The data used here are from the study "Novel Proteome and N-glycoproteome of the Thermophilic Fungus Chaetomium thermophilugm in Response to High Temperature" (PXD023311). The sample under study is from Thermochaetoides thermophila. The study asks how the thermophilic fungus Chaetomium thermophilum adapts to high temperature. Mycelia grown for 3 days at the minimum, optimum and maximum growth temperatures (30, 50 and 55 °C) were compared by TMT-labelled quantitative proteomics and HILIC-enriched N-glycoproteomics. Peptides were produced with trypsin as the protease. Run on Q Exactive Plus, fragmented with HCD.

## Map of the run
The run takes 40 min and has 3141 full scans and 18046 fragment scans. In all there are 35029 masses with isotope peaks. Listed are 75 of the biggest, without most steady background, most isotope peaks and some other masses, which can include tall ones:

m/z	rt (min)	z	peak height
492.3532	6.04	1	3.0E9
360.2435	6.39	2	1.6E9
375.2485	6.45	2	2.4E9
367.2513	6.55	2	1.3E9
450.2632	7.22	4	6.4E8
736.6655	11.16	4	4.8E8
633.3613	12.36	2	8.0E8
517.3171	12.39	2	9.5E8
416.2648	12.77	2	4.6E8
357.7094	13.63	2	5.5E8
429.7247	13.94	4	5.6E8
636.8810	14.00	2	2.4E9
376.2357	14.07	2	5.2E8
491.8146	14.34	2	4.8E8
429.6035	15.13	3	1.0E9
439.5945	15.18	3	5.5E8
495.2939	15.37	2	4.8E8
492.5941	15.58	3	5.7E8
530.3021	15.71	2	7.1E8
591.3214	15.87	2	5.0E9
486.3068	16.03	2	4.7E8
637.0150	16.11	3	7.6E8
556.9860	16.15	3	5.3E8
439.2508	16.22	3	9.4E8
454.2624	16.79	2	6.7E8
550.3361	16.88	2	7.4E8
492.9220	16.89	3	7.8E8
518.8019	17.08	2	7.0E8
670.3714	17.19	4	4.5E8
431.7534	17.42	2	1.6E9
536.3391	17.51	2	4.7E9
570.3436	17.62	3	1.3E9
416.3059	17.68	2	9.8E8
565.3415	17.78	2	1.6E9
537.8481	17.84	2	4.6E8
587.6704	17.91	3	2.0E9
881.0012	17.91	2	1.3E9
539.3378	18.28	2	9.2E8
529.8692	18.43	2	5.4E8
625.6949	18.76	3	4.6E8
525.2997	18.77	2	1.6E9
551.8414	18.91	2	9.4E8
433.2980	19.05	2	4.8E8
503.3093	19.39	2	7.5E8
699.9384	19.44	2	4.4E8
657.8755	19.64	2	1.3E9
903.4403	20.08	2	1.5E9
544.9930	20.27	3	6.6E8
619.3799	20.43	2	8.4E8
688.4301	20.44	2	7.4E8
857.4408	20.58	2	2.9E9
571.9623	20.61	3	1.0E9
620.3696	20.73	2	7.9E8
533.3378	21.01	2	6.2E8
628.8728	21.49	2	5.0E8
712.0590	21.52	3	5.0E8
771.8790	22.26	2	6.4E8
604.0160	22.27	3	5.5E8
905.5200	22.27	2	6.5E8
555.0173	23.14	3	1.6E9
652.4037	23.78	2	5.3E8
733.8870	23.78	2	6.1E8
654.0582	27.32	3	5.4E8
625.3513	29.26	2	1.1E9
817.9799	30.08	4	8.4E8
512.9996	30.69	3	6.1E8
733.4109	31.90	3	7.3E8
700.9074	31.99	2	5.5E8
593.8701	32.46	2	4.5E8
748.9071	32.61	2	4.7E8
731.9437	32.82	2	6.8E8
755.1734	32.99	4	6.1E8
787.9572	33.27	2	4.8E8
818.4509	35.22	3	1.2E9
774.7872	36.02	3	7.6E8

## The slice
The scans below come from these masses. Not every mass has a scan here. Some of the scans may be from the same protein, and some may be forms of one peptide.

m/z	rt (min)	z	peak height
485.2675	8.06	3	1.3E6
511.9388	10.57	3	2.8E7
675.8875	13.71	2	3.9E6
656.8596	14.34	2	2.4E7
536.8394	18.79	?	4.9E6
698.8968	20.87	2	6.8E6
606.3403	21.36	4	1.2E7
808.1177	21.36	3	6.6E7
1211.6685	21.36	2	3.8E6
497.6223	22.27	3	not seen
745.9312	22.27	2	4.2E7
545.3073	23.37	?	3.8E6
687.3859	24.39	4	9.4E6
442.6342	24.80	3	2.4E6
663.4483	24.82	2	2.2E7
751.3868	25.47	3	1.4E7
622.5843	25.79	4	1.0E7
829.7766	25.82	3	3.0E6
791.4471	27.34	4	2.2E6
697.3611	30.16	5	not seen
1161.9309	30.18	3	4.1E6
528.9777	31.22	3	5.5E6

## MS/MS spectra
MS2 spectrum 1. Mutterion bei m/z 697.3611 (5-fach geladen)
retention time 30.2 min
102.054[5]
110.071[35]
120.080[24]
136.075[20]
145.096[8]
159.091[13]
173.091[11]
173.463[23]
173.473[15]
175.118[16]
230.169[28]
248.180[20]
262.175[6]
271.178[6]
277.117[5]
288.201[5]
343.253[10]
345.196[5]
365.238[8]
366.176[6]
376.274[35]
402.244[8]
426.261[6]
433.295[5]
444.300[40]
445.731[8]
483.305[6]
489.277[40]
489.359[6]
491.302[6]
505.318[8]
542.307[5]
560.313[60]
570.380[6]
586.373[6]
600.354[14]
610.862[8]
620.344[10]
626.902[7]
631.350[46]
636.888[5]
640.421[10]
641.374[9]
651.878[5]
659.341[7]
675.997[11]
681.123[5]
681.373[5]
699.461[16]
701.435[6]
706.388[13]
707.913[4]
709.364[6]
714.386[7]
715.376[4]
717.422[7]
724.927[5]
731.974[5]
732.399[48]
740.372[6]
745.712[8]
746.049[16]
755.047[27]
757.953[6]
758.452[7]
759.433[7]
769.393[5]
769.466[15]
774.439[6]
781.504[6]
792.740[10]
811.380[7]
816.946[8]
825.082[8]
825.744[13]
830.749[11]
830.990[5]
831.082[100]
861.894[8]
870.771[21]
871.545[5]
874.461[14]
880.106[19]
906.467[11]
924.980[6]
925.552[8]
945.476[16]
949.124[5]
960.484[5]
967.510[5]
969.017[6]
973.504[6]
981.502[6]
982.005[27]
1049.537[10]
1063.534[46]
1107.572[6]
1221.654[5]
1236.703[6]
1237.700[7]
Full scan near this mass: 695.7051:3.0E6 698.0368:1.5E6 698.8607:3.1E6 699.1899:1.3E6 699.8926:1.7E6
Peptide: (+229.16)-LTPVEFEK(+229.16)DDDTNYHIDFITAASNLR
Match probability: 0.99
Source protein: peptidylprolyl isomerase (CTHT_0030680, G0S447, Chaetomium thermophilum)
Fragment ions: [(102.054, "immonium E"), (110.071, "immonium H"), (120.080, "immonium F"), (136.075, "immonium Y"), (145.096, "int TA-CO"), (173.091, "int TA"), (175.118, "y1"), (230.169, "intact tag"), (271.178, "y2-NH3"), (277.117, "int EF"), (288.201, "y2"), (343.253, "b1"), (366.176, "int HID"), (402.244, "y3"), (444.300, "b2"), (489.277, "y4"), (542.307, "y5-H2O"), (560.313, "y5"), (631.350, "y6"), (640.421, "b4"), (714.386, "y7-H2O"), (715.376, "y7-NH3"), (732.399, "y7"), (755.047, "b15+++"), (759.433, "b9++"), (769.466, "b5"), (792.740, "b16+++"), (816.946, "b10++"), (831.082, "b17+++"), (874.461, "b11++"), (880.106, "b18+++"), (924.980, "b12++"), (982.005, "b13++"), (1063.534, "b14++"), (1107.572, "y10")]

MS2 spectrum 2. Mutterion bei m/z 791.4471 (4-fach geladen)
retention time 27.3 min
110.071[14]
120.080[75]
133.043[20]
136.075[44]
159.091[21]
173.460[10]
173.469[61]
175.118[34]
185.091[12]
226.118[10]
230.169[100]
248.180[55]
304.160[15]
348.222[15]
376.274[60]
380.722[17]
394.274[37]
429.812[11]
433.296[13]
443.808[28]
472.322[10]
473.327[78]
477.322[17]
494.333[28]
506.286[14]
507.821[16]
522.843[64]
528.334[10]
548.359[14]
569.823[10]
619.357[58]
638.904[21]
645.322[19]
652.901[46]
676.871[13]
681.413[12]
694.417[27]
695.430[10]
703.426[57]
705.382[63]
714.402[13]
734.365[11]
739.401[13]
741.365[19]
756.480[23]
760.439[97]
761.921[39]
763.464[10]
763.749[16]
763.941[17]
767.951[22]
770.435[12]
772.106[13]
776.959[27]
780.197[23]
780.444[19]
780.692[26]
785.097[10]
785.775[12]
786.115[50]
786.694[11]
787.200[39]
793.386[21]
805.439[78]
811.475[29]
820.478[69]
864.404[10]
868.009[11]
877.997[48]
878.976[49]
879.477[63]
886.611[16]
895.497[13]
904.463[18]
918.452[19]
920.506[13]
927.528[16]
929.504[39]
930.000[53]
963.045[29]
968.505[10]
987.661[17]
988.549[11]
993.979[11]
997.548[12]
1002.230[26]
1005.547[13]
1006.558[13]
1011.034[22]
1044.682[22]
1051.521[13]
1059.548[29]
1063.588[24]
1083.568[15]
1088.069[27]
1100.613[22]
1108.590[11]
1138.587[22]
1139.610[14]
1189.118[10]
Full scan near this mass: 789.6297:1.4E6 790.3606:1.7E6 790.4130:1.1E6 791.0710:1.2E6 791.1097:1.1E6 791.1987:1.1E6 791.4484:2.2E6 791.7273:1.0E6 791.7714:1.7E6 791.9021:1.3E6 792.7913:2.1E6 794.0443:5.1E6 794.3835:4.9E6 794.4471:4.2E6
Peptide: (+229.16)-K(+229.16)VTVTGPYTFSIGDVSGLGEYK(+229.16)R isolated at M+1
Match probability: 0.99
Source protein: peptidylprolyl isomerase (CTHT_0030680, G0S447, Chaetomium thermophilum)
Fragment ions: [(120.080, "immonium F"), (136.075, "immonium Y"), (175.118, "y1"), (230.169, "intact tag"), (348.222, "y3++"), (394.274, "b3++"), (443.808, "b4++"), (494.333, "b5++"), (522.843, "b6++"), (569.823, "y8++"), (619.357, "y9++"), (652.901, "b8++"), (676.871, "y10++"), (694.417, "b9-H2O++"), (695.430, "y3"), (703.426, "b9++"), (705.382, "y11++"), (761.921, "y12++"), (767.951, "b10-H2O++"), (776.959, "b10++"), (786.694, "p-H2O++++"), (805.439, "y13++"), (811.475, "b11-H2O++"), (820.478, "b11++"), (868.009, "b12-H2O++"), (878.976, "y14++"), (879.477, "y14++ isotope"), (886.611, "b4"), (929.504, "y15++"), (930.000, "y15++ isotope"), (963.045, "b14++"), (987.661, "b5"), (1011.034, "y16++"), (1044.682, "b6"), (1059.548, "y17++"), (1088.069, "y18++"), (1138.587, "y19++")]

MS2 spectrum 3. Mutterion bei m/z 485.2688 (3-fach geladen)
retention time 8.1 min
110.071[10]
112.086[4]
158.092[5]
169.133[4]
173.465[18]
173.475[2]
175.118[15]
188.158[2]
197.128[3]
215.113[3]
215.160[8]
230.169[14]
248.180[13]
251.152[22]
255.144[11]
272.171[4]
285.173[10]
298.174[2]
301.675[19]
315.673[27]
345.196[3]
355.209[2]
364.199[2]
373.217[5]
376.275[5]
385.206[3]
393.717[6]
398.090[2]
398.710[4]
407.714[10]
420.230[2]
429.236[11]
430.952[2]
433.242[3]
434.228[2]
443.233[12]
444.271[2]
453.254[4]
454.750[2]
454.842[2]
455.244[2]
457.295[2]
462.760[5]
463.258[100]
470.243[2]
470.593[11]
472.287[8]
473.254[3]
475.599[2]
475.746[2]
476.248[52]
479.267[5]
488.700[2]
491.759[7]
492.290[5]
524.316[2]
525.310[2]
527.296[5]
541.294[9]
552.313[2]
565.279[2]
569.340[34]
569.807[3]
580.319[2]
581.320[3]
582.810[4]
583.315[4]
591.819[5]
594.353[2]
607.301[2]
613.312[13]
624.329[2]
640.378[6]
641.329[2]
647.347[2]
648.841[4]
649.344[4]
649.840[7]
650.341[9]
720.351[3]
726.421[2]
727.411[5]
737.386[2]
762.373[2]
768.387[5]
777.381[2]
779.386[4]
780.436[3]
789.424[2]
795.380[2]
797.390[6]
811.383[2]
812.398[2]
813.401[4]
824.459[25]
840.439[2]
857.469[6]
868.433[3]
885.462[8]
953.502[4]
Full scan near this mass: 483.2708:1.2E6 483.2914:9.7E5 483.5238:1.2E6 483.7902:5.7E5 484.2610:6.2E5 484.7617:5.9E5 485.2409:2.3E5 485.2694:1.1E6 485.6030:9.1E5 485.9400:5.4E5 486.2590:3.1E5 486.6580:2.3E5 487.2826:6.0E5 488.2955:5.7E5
Peptide: (+229.16)-RDEPSAPVTPR
Match probability: 0.99
Source protein: RING zinc finger-like domain-containing protein (CTHT_0009790, G0S0F0, Chaetomium thermophilum)
Fragment ions: [(112.086, "immonium R-NH3"), (158.092, "y1-NH3"), (175.118, "y1"), (230.169, "intact tag"), (251.152, "b2++"), (255.144, "y2-NH3"), (272.171, "y2"), (285.173, "y5++"), (298.174, "int PVT"), (315.673, "b3++"), (355.209, "y3-H2O"), (364.199, "b4++"), (373.217, "y3"), (398.710, "b5-H2O++"), (407.714, "b5++"), (434.228, "b6-H2O++"), (443.233, "b6++"), (472.287, "y4"), (479.267, "p-H2O+++"), (491.759, "b7++"), (541.294, "b8++"), (552.313, "y5-NH3"), (569.340, "y5"), (582.810, "b9-H2O++"), (583.315, "b9-H2O++ isotope"), (591.819, "b9++"), (613.312, "b3-NH3"), (640.378, "y6"), (727.411, "y7"), (797.390, "b5-NH3"), (824.459, "y8"), (857.469, "a6"), (868.433, "b6-NH3"), (885.462, "b6"), (953.502, "y9")]

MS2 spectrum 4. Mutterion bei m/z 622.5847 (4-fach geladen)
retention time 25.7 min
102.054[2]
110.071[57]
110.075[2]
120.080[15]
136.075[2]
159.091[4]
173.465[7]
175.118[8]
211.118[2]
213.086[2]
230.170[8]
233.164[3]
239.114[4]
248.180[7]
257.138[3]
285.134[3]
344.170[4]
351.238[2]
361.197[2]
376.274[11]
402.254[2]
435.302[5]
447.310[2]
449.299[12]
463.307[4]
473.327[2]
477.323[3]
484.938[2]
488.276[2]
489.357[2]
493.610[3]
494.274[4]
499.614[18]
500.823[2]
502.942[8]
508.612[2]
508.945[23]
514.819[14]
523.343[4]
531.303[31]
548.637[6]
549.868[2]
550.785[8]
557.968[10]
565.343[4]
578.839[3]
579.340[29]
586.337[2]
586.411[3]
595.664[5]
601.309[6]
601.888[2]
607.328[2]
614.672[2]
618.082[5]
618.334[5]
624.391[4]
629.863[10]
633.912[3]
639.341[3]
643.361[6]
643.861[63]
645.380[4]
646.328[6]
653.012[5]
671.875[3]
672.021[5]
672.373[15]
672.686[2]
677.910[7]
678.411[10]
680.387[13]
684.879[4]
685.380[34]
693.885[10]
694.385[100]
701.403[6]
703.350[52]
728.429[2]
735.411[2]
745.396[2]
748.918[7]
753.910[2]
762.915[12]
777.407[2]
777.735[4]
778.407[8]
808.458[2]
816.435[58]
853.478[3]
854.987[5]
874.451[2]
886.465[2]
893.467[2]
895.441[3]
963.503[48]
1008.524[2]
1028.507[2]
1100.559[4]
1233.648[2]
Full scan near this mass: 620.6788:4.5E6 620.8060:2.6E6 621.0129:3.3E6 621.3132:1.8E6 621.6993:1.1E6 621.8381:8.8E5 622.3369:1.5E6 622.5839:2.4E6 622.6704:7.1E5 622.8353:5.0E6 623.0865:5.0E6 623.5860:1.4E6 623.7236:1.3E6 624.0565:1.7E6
Peptide: (+229.16)-GK(+229.16)GPVMEETHFLGDGLWR
Match probability: 0.99
Source protein: Translation machinery-associated protein 20 (CTHT_0031220, G0S4J5, Chaetomium thermophilum)
Fragment ions: [(102.054, "immonium E"), (110.071, "immonium H"), (120.080, "immonium F"), (159.091, "immonium W"), (175.118, "y1"), (211.118, "int TH-CO"), (230.170, "intact tag"), (239.114, "int TH"), (257.138, "int HF-CO"), (285.134, "int HF"), (344.170, "y2-NH3"), (351.238, "b3++"), (361.197, "y2"), (449.299, "b5++"), (508.945, "b10+++"), (514.819, "b6++"), (531.303, "y4"), (550.785, "y9++"), (557.968, "b11+++"), (579.340, "b7++"), (595.664, "b12+++"), (601.309, "y10++"), (614.672, "b13+++"), (618.082, "p-H2O++++"), (618.334, "p-NH3++++"), (643.861, "b8++"), (646.328, "y5"), (653.012, "b14+++"), (672.021, "b15+++"), (685.380, "b9-H2O++"), (694.385, "b9++"), (703.350, "y6"), (753.910, "b10-H2O++"), (762.915, "b10++"), (816.435, "y7"), (963.503, "y8"), (1100.559, "y9")]

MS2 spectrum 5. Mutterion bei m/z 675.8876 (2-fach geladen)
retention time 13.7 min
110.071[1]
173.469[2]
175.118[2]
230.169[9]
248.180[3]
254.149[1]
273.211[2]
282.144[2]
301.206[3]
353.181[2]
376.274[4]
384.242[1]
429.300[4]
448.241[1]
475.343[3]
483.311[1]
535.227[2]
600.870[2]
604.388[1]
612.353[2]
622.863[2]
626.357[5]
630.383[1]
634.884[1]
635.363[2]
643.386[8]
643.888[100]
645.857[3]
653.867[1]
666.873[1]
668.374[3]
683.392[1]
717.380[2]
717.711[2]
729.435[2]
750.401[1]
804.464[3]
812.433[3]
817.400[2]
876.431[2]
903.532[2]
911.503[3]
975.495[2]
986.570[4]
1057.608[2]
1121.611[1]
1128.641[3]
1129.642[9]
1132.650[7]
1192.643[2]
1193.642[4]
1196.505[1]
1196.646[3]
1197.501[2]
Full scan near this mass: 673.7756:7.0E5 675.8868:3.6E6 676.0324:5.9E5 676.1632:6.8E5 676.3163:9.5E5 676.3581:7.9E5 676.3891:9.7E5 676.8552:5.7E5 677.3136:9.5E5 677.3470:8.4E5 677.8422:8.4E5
Peptide: (+229.16)-AM(+15.99)VEAEVK(+229.16)
Match probability: 0.90
Source protein: AAA+ ATPase domain-containing protein (CTHT_0001590, G0RZ38, Chaetomium thermophilum)
Fragment ions: [(230.169, "intact tag"), (273.211, "a1"), (301.206, "b1"), (376.274, "y1"), (384.242, "b2-CH4SO"), (448.241, "b2"), (475.343, "y2"), (483.311, "b3-CH4SO"), (604.388, "y3"), (612.353, "b4-CH4SO"), (643.888, "p-CH4SO++"), (683.392, "b5-CH4SO"), (804.464, "y5"), (812.433, "b6-CH4SO"), (876.431, "b6"), (903.532, "y6"), (911.503, "b7-CH4SO"), (975.495, "b7"), (986.570, "y7-CH4SO")]

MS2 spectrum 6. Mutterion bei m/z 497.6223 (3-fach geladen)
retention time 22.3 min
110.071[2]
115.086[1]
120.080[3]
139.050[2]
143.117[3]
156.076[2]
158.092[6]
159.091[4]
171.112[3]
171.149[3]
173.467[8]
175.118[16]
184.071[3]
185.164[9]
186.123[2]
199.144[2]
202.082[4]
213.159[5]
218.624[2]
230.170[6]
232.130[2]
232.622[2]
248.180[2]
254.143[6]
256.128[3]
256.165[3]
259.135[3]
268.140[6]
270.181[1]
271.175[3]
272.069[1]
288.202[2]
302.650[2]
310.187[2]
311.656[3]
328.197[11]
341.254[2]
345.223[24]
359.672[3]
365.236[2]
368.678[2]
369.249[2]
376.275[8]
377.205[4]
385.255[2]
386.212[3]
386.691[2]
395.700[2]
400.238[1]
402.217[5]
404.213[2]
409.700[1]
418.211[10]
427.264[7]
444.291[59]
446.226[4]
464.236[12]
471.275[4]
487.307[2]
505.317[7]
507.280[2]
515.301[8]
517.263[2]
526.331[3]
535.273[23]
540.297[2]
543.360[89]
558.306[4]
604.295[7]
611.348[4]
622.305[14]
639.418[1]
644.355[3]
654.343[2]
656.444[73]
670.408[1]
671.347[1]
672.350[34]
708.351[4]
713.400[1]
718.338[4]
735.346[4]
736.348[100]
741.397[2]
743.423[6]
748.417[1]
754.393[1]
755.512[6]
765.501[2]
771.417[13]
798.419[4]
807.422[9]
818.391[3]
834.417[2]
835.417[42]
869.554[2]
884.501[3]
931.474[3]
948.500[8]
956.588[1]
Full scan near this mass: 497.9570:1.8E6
Peptide: (+229.16)-M(+15.99)SASNVLVVGLR
Match probability: 0.99
Source protein: peptidylprolyl isomerase (CTHT_0030680, G0S447, Chaetomium thermophilum)
Fragment ions: [(143.117, "int GL-CO"), (158.092, "y1-NH3"), (171.112, "int GL"), (171.149, "int VV-CO"), (175.118, "y1"), (184.071, "int SN-H2O"), (185.164, "int VL-CO"), (199.144, "int VV"), (202.082, "int SN"), (213.159, "int VL"), (230.170, "intact tag"), (256.165, "int VVG"), (270.181, "int VGL"), (271.175, "y2-NH3"), (288.202, "y2"), (328.197, "y3-NH3"), (345.223, "y3"), (369.249, "int LVVG"), (377.205, "b1"), (400.238, "b2-CH4SO"), (427.264, "y4-NH3"), (444.291, "y4"), (446.226, "b2-H2O"), (464.236, "b2"), (471.275, "b3-CH4SO"), (507.280, "a3"), (517.263, "b3-H2O"), (526.331, "y5-NH3"), (535.273, "b3"), (543.360, "y5"), (558.306, "b4-CH4SO"), (604.295, "b4-H2O"), (622.305, "b4"), (639.418, "y6-NH3"), (656.444, "y6"), (672.350, "b5-CH4SO"), (708.351, "a5"), (718.338, "b5-H2O"), (736.348, "b5"), (755.512, "y7"), (771.417, "b6-CH4SO"), (807.422, "a6"), (818.391, "b6-NH3"), (835.417, "b6"), (869.554, "y8"), (884.501, "b7-CH4SO"), (931.474, "b7-NH3"), (948.500, "b7"), (956.588, "y9")]
Looks chimeric with: (+229.16)-GDLPEGWEK(+229.16) [z=3] - y1 376.275, b2 402.217, y2 505.317, b3 515.301, b5 741.397, y4 748.417, b6 798.419

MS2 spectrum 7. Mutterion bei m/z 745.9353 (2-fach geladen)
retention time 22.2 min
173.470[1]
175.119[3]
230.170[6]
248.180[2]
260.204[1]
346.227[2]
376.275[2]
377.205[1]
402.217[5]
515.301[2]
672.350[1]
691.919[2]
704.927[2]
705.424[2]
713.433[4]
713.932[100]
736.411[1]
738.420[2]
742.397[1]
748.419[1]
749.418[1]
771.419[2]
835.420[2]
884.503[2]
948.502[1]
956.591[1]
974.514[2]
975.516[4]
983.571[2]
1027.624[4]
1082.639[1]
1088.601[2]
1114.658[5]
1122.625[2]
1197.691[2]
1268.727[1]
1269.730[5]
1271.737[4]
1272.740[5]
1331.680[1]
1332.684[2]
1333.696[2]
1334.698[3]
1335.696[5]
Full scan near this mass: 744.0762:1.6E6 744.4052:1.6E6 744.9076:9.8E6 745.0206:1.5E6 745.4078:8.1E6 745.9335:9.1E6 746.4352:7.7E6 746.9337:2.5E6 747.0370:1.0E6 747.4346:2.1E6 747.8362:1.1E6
The same neutral mass as scan 6, in a different charge state and at about the same time. Shared peaks include that scan's b1, b6, b7, y1 and y9.
Peptide: (+229.16)-M(+15.99)SASNVLVVGLR
Match probability: 0.90
Source protein: peptidylprolyl isomerase (CTHT_0030680, G0S447, Chaetomium thermophilum)
Fragment ions: [(175.119, "y1"), (230.170, "intact tag"), (377.205, "b1"), (672.350, "b5-CH4SO"), (713.932, "p-CH4SO++"), (771.419, "b6-CH4SO"), (835.420, "b6"), (884.503, "b7-CH4SO"), (948.502, "b7"), (956.591, "y9"), (983.571, "b8-CH4SO"), (1027.624, "y10"), (1082.639, "b9-CH4SO"), (1114.658, "y11")]

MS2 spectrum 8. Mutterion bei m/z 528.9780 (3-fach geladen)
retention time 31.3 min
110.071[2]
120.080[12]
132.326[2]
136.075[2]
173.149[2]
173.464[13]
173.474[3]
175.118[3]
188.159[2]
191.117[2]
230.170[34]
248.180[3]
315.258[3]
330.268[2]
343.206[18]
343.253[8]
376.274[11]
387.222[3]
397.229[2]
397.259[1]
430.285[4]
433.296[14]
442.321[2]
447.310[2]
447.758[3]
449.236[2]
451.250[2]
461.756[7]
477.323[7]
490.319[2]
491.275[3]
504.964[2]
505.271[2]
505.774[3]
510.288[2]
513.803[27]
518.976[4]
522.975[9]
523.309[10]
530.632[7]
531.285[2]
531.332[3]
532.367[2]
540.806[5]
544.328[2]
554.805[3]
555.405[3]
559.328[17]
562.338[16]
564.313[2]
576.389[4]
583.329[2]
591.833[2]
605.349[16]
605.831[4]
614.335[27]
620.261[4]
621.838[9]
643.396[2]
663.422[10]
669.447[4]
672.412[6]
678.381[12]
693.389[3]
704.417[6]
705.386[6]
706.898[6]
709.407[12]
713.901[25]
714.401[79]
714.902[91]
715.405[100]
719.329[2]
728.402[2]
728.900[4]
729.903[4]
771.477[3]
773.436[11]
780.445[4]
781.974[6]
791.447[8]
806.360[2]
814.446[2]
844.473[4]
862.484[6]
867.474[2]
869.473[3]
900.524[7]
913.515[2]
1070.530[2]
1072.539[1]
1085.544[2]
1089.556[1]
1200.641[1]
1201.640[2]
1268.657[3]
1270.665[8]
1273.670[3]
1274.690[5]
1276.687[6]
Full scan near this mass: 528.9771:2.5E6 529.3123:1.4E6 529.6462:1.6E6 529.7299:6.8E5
Peptide: (+229.16)-LSELVESVTK(+229.16) and a sodium ion in place of a proton (+21.982 Da), position not fixed by the fragments
Match probability: 0.90
Source protein: peptidylprolyl isomerase (CTHT_0030680, G0S447, Chaetomium thermophilum)
Fragment ions: [(230.170, "intact tag"), (315.258, "a1"), (343.253, "b1"), (376.274, "y1"), (430.285, "b2"), (477.323, "y2"), (513.803, "y7++"), (522.975, "p-H2O+++"), (523.309, "p-H2O+++ isotope"), (531.332, "a3"), (559.328, "b3"), (576.389, "y3"), (621.838, "y9++"), (663.422, "y4"), (672.412, "b4"), (771.477, "b5"), (814.446, "y5"), (913.515, "y6")]

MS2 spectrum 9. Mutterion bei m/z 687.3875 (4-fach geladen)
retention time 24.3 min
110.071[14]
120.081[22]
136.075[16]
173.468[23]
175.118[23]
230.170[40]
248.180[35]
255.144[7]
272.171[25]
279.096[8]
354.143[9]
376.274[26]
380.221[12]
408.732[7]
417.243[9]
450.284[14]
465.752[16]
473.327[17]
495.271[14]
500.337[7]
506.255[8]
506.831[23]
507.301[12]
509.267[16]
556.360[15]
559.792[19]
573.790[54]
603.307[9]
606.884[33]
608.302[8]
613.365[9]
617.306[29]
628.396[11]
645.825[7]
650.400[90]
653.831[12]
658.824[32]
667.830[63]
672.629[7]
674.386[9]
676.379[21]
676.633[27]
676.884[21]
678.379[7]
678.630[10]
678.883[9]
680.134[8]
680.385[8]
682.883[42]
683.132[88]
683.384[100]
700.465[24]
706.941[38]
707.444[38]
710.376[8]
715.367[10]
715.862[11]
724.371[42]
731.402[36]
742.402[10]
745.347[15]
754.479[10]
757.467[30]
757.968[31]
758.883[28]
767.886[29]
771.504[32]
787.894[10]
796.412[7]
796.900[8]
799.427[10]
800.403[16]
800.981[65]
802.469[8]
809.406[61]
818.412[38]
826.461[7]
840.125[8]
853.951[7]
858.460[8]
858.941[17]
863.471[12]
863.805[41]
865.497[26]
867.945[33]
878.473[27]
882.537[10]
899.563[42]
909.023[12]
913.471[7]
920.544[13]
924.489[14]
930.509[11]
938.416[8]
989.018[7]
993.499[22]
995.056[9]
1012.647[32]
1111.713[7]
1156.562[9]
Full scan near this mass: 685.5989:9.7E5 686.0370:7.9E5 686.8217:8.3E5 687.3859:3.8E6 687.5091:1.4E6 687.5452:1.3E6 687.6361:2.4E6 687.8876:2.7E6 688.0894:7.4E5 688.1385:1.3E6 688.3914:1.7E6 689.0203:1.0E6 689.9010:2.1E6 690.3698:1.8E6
Peptide: (+229.16)-RPFEGNSESTLSTVIQAAK(+229.16)PR
Match probability: 0.99
Source protein: Protein kinase domain-containing protein (CTHT_0041300, G0SA79, Chaetomium thermophilum)
Fragment ions: [(120.081, "immonium F"), (175.118, "y1"), (230.170, "intact tag"), (255.144, "y2-NH3"), (272.171, "y2"), (380.221, "b4++"), (408.732, "b5++"), (450.284, "y6++"), (465.752, "b6++"), (500.337, "int AAK(+229.16)"), (506.831, "y7++"), (509.267, "b7++"), (556.360, "y8++"), (573.790, "b8++"), (606.884, "y9++"), (608.302, "b9-H2O++"), (613.365, "b3-NH3"), (617.306, "b9++"), (628.396, "int QAAK(+229.16)"), (650.400, "y10++"), (658.824, "b10-H2O++"), (667.830, "b10++"), (682.883, "p-H2O++++"), (683.132, "p-NH3++++"), (683.384, "p-NH3++++ isotope"), (700.465, "y4"), (706.941, "y11++"), (707.444, "y11++ isotope"), (715.367, "b11-H2O++"), (715.862, "b11-NH3++"), (724.371, "b11++"), (742.402, "b4-NH3"), (754.479, "y5-NH3"), (757.467, "y12++"), (757.968, "y12++ isotope"), (758.883, "b12-H2O++"), (767.886, "b12++"), (771.504, "y5"), (799.427, "b5-NH3"), (800.981, "y13++"), (809.406, "b13-H2O++"), (818.412, "b13++"), (858.941, "b14-H2O++"), (865.497, "y14++"), (867.945, "b14++"), (882.537, "y6-NH3"), (899.563, "y6"), (909.023, "y15++"), (913.471, "b6-NH3"), (924.489, "b15++"), (1012.647, "y7"), (1111.713, "y8")]

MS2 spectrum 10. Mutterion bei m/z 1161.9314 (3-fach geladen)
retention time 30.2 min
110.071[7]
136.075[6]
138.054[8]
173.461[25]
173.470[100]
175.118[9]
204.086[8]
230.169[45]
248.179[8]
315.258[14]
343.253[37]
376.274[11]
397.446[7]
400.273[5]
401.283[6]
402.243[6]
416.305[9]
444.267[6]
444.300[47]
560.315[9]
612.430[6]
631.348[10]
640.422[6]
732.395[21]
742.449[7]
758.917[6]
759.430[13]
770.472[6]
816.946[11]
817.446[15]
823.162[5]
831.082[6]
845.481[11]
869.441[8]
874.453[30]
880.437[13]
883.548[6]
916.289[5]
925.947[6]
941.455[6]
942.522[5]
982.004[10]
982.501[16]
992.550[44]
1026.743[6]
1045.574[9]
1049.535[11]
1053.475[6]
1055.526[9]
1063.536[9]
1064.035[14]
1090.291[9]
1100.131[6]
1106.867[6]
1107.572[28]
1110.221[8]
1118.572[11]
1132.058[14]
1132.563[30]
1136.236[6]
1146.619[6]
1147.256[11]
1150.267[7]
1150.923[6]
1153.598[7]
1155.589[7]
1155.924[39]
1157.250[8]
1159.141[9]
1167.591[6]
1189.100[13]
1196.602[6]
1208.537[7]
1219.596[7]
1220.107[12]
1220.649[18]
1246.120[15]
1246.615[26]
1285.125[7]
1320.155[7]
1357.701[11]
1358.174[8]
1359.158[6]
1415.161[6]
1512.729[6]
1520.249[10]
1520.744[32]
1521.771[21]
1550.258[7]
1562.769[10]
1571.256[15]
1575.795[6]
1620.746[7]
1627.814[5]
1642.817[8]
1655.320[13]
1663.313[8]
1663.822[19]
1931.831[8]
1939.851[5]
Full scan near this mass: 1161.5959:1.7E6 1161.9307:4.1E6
Peptide: (+229.16)-LTPVEFEK(+229.16)DDDTNYHIDFITAASNLR isolated at M+1
Match probability: 0.50
Also possible: (+229.16)-LTPVEFEK(+229.16)DDDTN(+0.98)YHIDFITAASNLR (prob. 0.30)
Source protein: peptidylprolyl isomerase (CTHT_0030680, G0S447, Chaetomium thermophilum), if the peptide is right
Fragment ions (best match): [(110.071, "immonium H"), (136.075, "immonium Y"), (175.118, "y1"), (230.169, "intact tag"), (315.258, "a1"), (343.253, "b1"), (402.243, "y3"), (416.305, "a2"), (444.300, "b2"), (560.315, "y5"), (612.430, "a4"), (631.348, "y6"), (640.422, "b4"), (732.395, "y7"), (759.430, "b9++"), (816.946, "b10++"), (817.446, "b10++ isotope"), (845.481, "y8"), (874.453, "b11++"), (925.947, "y16++"), (982.004, "b13++"), (982.501, "b13++ isotope"), (992.550, "y9"), (1045.574, "b7"), (1063.536, "b14++"), (1064.035, "b14++ isotope"), (1107.572, "y10"), (1132.058, "b15++"), (1132.563, "b15++ isotope"), (1155.589, "p-H2O+++"), (1155.924, "p-NH3+++"), (1219.596, "y19++"), (1220.107, "y19++ isotope"), (1220.649, "y11"), (1246.120, "b17++"), (1246.615, "b17++ isotope"), (1357.701, "y12"), (1520.249, "y24++"), (1520.744, "y24++ isotope")]

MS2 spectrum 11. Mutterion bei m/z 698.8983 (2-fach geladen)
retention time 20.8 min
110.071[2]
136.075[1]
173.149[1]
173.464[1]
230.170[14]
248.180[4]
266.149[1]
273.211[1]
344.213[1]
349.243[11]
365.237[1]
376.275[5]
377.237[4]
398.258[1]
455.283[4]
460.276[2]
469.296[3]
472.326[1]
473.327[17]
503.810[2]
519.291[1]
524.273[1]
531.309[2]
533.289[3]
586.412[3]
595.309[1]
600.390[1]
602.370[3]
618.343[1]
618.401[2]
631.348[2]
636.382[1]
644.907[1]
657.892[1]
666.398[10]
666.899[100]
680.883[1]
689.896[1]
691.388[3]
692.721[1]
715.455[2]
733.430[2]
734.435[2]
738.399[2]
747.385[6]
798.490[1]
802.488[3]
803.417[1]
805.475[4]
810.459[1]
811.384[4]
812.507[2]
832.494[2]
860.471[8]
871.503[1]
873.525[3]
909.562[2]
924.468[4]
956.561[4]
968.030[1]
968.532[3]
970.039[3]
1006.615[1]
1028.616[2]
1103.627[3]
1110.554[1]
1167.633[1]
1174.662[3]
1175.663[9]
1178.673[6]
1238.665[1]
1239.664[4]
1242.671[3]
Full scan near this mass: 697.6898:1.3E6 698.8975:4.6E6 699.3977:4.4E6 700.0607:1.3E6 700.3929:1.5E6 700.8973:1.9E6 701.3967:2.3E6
Peptide: (+229.16)-FM(+15.99)ASELPK(+229.16)
Match probability: 0.99
Source protein: Ribulose-phosphate 3-epimerase (CTHT_0003090, G0RZI6, Chaetomium thermophilum)
Fragment ions: [(230.170, "intact tag"), (349.243, "a1"), (376.275, "y1"), (377.237, "b1"), (460.276, "b2-CH4SO"), (473.327, "y2"), (524.273, "b2"), (531.309, "b3-CH4SO"), (586.412, "y3"), (595.309, "b3"), (618.343, "b4-CH4SO"), (666.899, "p-CH4SO++"), (689.896, "p-H2O++"), (715.455, "y4"), (747.385, "b5-CH4SO"), (802.488, "y5"), (811.384, "b5"), (860.471, "b6-CH4SO"), (873.525, "y6"), (924.468, "b6"), (956.561, "y7-CH4SO")]

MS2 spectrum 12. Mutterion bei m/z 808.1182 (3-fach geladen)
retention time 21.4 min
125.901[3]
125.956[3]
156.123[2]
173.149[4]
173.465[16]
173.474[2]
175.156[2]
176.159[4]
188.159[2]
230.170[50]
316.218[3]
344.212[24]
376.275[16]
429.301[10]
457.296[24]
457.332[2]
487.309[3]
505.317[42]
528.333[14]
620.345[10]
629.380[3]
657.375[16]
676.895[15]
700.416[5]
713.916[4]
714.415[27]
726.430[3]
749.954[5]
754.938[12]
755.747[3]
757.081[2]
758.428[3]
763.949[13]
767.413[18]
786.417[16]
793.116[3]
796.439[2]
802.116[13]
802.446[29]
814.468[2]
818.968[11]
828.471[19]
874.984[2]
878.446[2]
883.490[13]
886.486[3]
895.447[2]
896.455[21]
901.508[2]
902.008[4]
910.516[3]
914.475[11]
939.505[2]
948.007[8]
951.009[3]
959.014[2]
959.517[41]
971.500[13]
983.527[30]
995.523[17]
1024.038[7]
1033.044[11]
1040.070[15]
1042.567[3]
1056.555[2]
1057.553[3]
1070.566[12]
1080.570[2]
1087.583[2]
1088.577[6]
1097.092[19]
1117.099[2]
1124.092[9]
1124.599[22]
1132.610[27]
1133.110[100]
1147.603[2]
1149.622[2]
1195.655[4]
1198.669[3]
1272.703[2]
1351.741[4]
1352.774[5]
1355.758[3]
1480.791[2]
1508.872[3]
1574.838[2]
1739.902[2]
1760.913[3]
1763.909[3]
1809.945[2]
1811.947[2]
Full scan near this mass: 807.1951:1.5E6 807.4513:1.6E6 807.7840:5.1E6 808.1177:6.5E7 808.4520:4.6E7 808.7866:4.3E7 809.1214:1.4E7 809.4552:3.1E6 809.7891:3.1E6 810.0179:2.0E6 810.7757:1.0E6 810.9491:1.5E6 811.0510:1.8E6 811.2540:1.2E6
Peptide: (+229.16)-NIAEEQGVK(+229.16)VEFDEK(+229.16)
Match probability: 0.99
Source protein: peptidylprolyl isomerase (CTHT_0030680, G0S447, Chaetomium thermophilum)
Fragment ions: [(230.170, "intact tag"), (316.218, "a1"), (344.212, "b1"), (376.275, "y1"), (429.301, "a2"), (457.296, "b2"), (457.332, "int VK(+229.16)"), (487.309, "y2-H2O"), (505.317, "y2"), (528.333, "b3"), (620.345, "y3"), (629.380, "a4"), (657.375, "b4"), (676.895, "y7++"), (714.415, "b9++"), (726.430, "y8++"), (754.938, "y9++"), (758.428, "a5"), (763.949, "b10++"), (767.413, "y4"), (786.417, "b5"), (802.116, "p-H2O+++"), (802.446, "p-NH3+++"), (818.968, "y10++"), (828.471, "b11++"), (874.984, "y11-NH3++"), (878.446, "y5-H2O"), (883.490, "y11++"), (886.486, "a6"), (896.455, "y5"), (902.008, "b12++"), (914.475, "b6"), (939.505, "y12-NH3++"), (948.007, "y12++"), (951.009, "b13-NH3++"), (959.517, "b13++"), (971.500, "b7"), (983.527, "y13++"), (995.523, "y6"), (1024.038, "b14++"), (1040.070, "y14++"), (1042.567, "a8"), (1070.566, "b8"), (1352.774, "y7"), (1508.872, "y9")]

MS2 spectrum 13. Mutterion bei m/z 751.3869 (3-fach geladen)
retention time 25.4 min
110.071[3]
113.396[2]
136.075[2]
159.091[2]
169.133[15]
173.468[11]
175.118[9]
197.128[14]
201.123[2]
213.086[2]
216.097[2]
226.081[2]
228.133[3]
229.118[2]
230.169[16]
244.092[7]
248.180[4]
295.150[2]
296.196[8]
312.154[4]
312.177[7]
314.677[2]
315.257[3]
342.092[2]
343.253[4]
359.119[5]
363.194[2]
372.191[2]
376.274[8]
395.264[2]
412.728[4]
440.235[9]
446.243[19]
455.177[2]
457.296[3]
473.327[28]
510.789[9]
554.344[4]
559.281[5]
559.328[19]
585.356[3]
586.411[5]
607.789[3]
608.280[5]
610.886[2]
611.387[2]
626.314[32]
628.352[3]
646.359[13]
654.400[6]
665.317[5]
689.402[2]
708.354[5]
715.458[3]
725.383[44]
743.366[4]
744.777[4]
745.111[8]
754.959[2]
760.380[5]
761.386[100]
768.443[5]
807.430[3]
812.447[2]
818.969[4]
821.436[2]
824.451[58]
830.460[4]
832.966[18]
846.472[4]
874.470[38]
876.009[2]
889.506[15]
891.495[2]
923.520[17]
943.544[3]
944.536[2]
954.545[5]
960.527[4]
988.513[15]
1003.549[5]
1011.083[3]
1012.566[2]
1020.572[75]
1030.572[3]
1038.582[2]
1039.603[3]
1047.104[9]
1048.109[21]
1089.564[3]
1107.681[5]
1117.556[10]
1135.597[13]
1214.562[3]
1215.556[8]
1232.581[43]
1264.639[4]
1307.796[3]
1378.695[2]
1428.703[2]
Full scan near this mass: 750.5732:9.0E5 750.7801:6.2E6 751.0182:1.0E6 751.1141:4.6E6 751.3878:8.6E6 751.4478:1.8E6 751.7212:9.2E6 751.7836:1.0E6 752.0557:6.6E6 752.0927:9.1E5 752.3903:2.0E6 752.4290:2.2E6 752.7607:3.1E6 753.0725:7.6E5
Peptide: (+229.16)-TDISDLNEDPVVVWQHR
Match probability: 0.99
Source protein: Acyl-CoA desaturase (CTHT_0029500, G0S862, Chaetomium thermophilum)
Fragment ions: [(110.071, "immonium H"), (159.091, "immonium W"), (169.133, "int PV-CO"), (175.118, "y1"), (197.128, "int PV"), (201.123, "int IS"), (213.086, "int DP"), (216.097, "int NE-CO"), (226.081, "int NE-H2O"), (228.133, "int LN"), (229.118, "int DI"), (230.169, "intact tag"), (244.092, "int NE"), (295.150, "y2-NH3"), (296.196, "int PVV"), (312.154, "int DPV"), (312.177, "y2"), (359.119, "int NED"), (363.194, "y5++"), (395.264, "int PVVV"), (412.728, "y6++"), (440.235, "y3"), (446.243, "b2"), (510.789, "y8++"), (559.328, "b3"), (626.314, "y4"), (628.352, "b4-H2O"), (646.359, "b4"), (708.354, "y5-NH3"), (725.383, "y5"), (761.386, "b5"), (807.430, "y6-NH3"), (824.451, "y6"), (846.472, "a6"), (874.470, "b6"), (923.520, "y7"), (988.513, "b7"), (1003.549, "y8-NH3"), (1020.572, "y8"), (1089.564, "a8"), (1117.556, "b8"), (1135.597, "y9"), (1214.562, "b9-H2O"), (1215.556, "b9-NH3"), (1232.581, "b9"), (1264.639, "y10"), (1378.695, "y11"), (1428.703, "b11")]

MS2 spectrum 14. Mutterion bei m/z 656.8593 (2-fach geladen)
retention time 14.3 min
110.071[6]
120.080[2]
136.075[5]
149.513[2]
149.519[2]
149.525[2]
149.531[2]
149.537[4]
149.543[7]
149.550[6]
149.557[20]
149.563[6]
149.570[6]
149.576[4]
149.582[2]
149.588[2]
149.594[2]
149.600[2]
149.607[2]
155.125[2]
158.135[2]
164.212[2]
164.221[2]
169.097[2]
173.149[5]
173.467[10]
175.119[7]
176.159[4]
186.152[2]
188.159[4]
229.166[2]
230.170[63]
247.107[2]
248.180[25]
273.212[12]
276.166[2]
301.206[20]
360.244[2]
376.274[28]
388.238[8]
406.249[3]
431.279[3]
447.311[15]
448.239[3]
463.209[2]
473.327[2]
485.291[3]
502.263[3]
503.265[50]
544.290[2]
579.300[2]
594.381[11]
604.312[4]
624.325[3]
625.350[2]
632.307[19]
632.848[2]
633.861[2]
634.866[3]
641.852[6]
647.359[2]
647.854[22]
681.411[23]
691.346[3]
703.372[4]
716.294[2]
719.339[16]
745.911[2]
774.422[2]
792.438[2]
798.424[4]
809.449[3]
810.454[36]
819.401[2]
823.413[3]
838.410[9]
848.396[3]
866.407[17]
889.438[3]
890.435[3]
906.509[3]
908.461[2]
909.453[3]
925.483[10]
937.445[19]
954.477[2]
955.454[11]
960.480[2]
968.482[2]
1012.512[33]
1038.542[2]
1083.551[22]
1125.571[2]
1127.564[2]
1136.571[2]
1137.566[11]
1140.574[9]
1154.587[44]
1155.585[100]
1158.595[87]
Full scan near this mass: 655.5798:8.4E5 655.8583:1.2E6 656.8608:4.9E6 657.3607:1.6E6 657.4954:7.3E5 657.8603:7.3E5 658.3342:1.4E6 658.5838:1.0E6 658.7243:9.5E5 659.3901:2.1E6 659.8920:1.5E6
Peptide: (+229.16)-ASDESFAK(+229.16)
Match probability: 0.99
Source protein: Prephenate dehydrogenase [NADP(+)] (CTHT_0027030, G0S6V7, Chaetomium thermophilum)
Fragment ions: [(120.080, "immonium F"), (230.170, "intact tag"), (273.212, "a1"), (301.206, "b1"), (360.244, "a2"), (376.274, "y1"), (388.238, "b2"), (447.311, "y2"), (503.265, "b3"), (594.381, "y3"), (604.312, "a4"), (632.307, "b4"), (647.854, "p-H2O++"), (681.411, "y4"), (691.346, "a5"), (719.339, "b5"), (792.438, "y5-H2O"), (810.454, "y5"), (838.410, "a6"), (848.396, "b6-H2O"), (866.407, "b6"), (908.461, "y6-NH3"), (909.453, "a7"), (925.483, "y6"), (937.445, "b7"), (1012.512, "y7")]

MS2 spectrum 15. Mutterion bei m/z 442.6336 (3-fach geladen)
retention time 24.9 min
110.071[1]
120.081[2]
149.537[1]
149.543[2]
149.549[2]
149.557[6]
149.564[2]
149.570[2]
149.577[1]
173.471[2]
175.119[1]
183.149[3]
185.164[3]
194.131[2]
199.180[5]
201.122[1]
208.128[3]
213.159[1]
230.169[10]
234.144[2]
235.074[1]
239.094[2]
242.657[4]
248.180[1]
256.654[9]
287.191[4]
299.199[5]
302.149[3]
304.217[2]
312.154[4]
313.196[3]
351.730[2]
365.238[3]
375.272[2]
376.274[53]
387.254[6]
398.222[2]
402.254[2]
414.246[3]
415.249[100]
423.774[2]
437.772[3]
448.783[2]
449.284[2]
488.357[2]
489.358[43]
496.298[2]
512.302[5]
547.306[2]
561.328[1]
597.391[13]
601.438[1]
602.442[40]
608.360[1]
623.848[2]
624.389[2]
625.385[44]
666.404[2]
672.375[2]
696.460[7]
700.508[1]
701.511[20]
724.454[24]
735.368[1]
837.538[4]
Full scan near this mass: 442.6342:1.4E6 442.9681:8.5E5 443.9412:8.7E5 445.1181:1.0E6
Peptide: (+229.16)-GQPLVLIK(+229.16)
Match probability: 0.99
Source protein: Prephenate dehydrogenase [NADP(+)] (CTHT_0027030, G0S6V7, Chaetomium thermophilum)
Fragment ions: [(185.164, "int LV-CO"), (213.159, "int LV"), (230.169, "intact tag"), (287.191, "b1"), (376.274, "y1"), (387.254, "a2"), (398.222, "b2-NH3"), (415.249, "b2"), (489.358, "y2"), (512.302, "b3"), (597.391, "a4"), (602.442, "y3"), (608.360, "b4-NH3"), (625.385, "b4"), (696.460, "a5"), (701.511, "y4"), (724.454, "b5"), (837.538, "b6")]

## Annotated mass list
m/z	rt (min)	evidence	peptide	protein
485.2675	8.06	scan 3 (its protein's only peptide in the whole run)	(+229.16)-RDEPSAPVTPR	RING zinc finger-like domain-containing protein (G0S0F0) (rests on one peptide)
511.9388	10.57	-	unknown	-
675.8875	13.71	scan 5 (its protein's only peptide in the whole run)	(+229.16)-AM(+15.99)VEAEVK(+229.16)	AAA+ ATPase domain-containing protein (G0RZ38) (rests on one peptide)
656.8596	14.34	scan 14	(+229.16)-ASDESFAK(+229.16)	Prephenate dehydrogenase [NADP(+)] (G0S6V7)
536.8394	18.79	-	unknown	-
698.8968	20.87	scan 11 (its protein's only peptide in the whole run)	(+229.16)-FM(+15.99)ASELPK(+229.16)	Ribulose-phosphate 3-epimerase (G0RZI6) (rests on one peptide)
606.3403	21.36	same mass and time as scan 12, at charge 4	(+229.16)-NIAEEQGVK(+229.16)VEFDEK(+229.16)	peptidylprolyl isomerase (G0S447)
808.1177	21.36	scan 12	(+229.16)-NIAEEQGVK(+229.16)VEFDEK(+229.16)	peptidylprolyl isomerase (G0S447)
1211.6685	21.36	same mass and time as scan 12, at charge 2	(+229.16)-NIAEEQGVK(+229.16)VEFDEK(+229.16)	peptidylprolyl isomerase (G0S447)
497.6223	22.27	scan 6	(+229.16)-M(+15.99)SASNVLVVGLR	peptidylprolyl isomerase (G0S447)
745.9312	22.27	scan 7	(+229.16)-M(+15.99)SASNVLVVGLR	peptidylprolyl isomerase (G0S447)
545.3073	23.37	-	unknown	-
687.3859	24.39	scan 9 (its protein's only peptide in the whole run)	(+229.16)-RPFEGNSESTLSTVIQAAK(+229.16)PR	Protein kinase domain-containing protein (G0SA79) (rests on one peptide)
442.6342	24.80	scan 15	(+229.16)-GQPLVLIK(+229.16)	Prephenate dehydrogenase [NADP(+)] (G0S6V7)
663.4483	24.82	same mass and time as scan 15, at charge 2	(+229.16)-GQPLVLIK(+229.16)	Prephenate dehydrogenase [NADP(+)] (G0S6V7)
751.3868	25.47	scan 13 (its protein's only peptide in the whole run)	(+229.16)-TDISDLNEDPVVVWQHR	Acyl-CoA desaturase (G0S862) (rests on one peptide)
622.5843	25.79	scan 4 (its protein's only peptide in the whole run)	(+229.16)-GK(+229.16)GPVMEETHFLGDGLWR	Translation machinery-associated protein 20 (G0S4J5) (rests on one peptide)
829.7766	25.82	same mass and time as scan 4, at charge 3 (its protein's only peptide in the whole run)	(+229.16)-GK(+229.16)GPVMEETHFLGDGLWR	Translation machinery-associated protein 20 (G0S4J5) (rests on one peptide)
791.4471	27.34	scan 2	(+229.16)-K(+229.16)VTVTGPYTFSIGDVSGLGEYK(+229.16)R isolated at M+1	peptidylprolyl isomerase (G0S447)
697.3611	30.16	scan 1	(+229.16)-LTPVEFEK(+229.16)DDDTNYHIDFITAASNLR	peptidylprolyl isomerase (G0S447)
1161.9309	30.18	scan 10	(+229.16)-LTPVEFEK(+229.16)DDDTNYHIDFITAASNLR isolated at M+1 (only a guess)	peptidylprolyl isomerase (G0S447), if the peptide is right
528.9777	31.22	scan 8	(+229.16)-LSELVESVTK(+229.16), carrying a sodium ion in place of a proton (+21.982 Da) at an undetermined site	peptidylprolyl isomerase (G0S447)

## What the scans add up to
- Scans 1, 2, 6, 7, 8 and 12: 5 peptides of peptidylprolyl isomerase (CTHT_0030680, G0S447, Chaetomium thermophilum). These scans cover residues 193-204, 390-412, 488-502, 969-994 and 1138-1147 of its 1181 residues. Scan 10 may belong here too.
- Scans 14 and 15: 2 peptides of Prephenate dehydrogenase [NADP(+)] (CTHT_0027030, G0S6V7, Chaetomium thermophilum). These scans cover residues 157-164 and 167-174 of its 464 residues.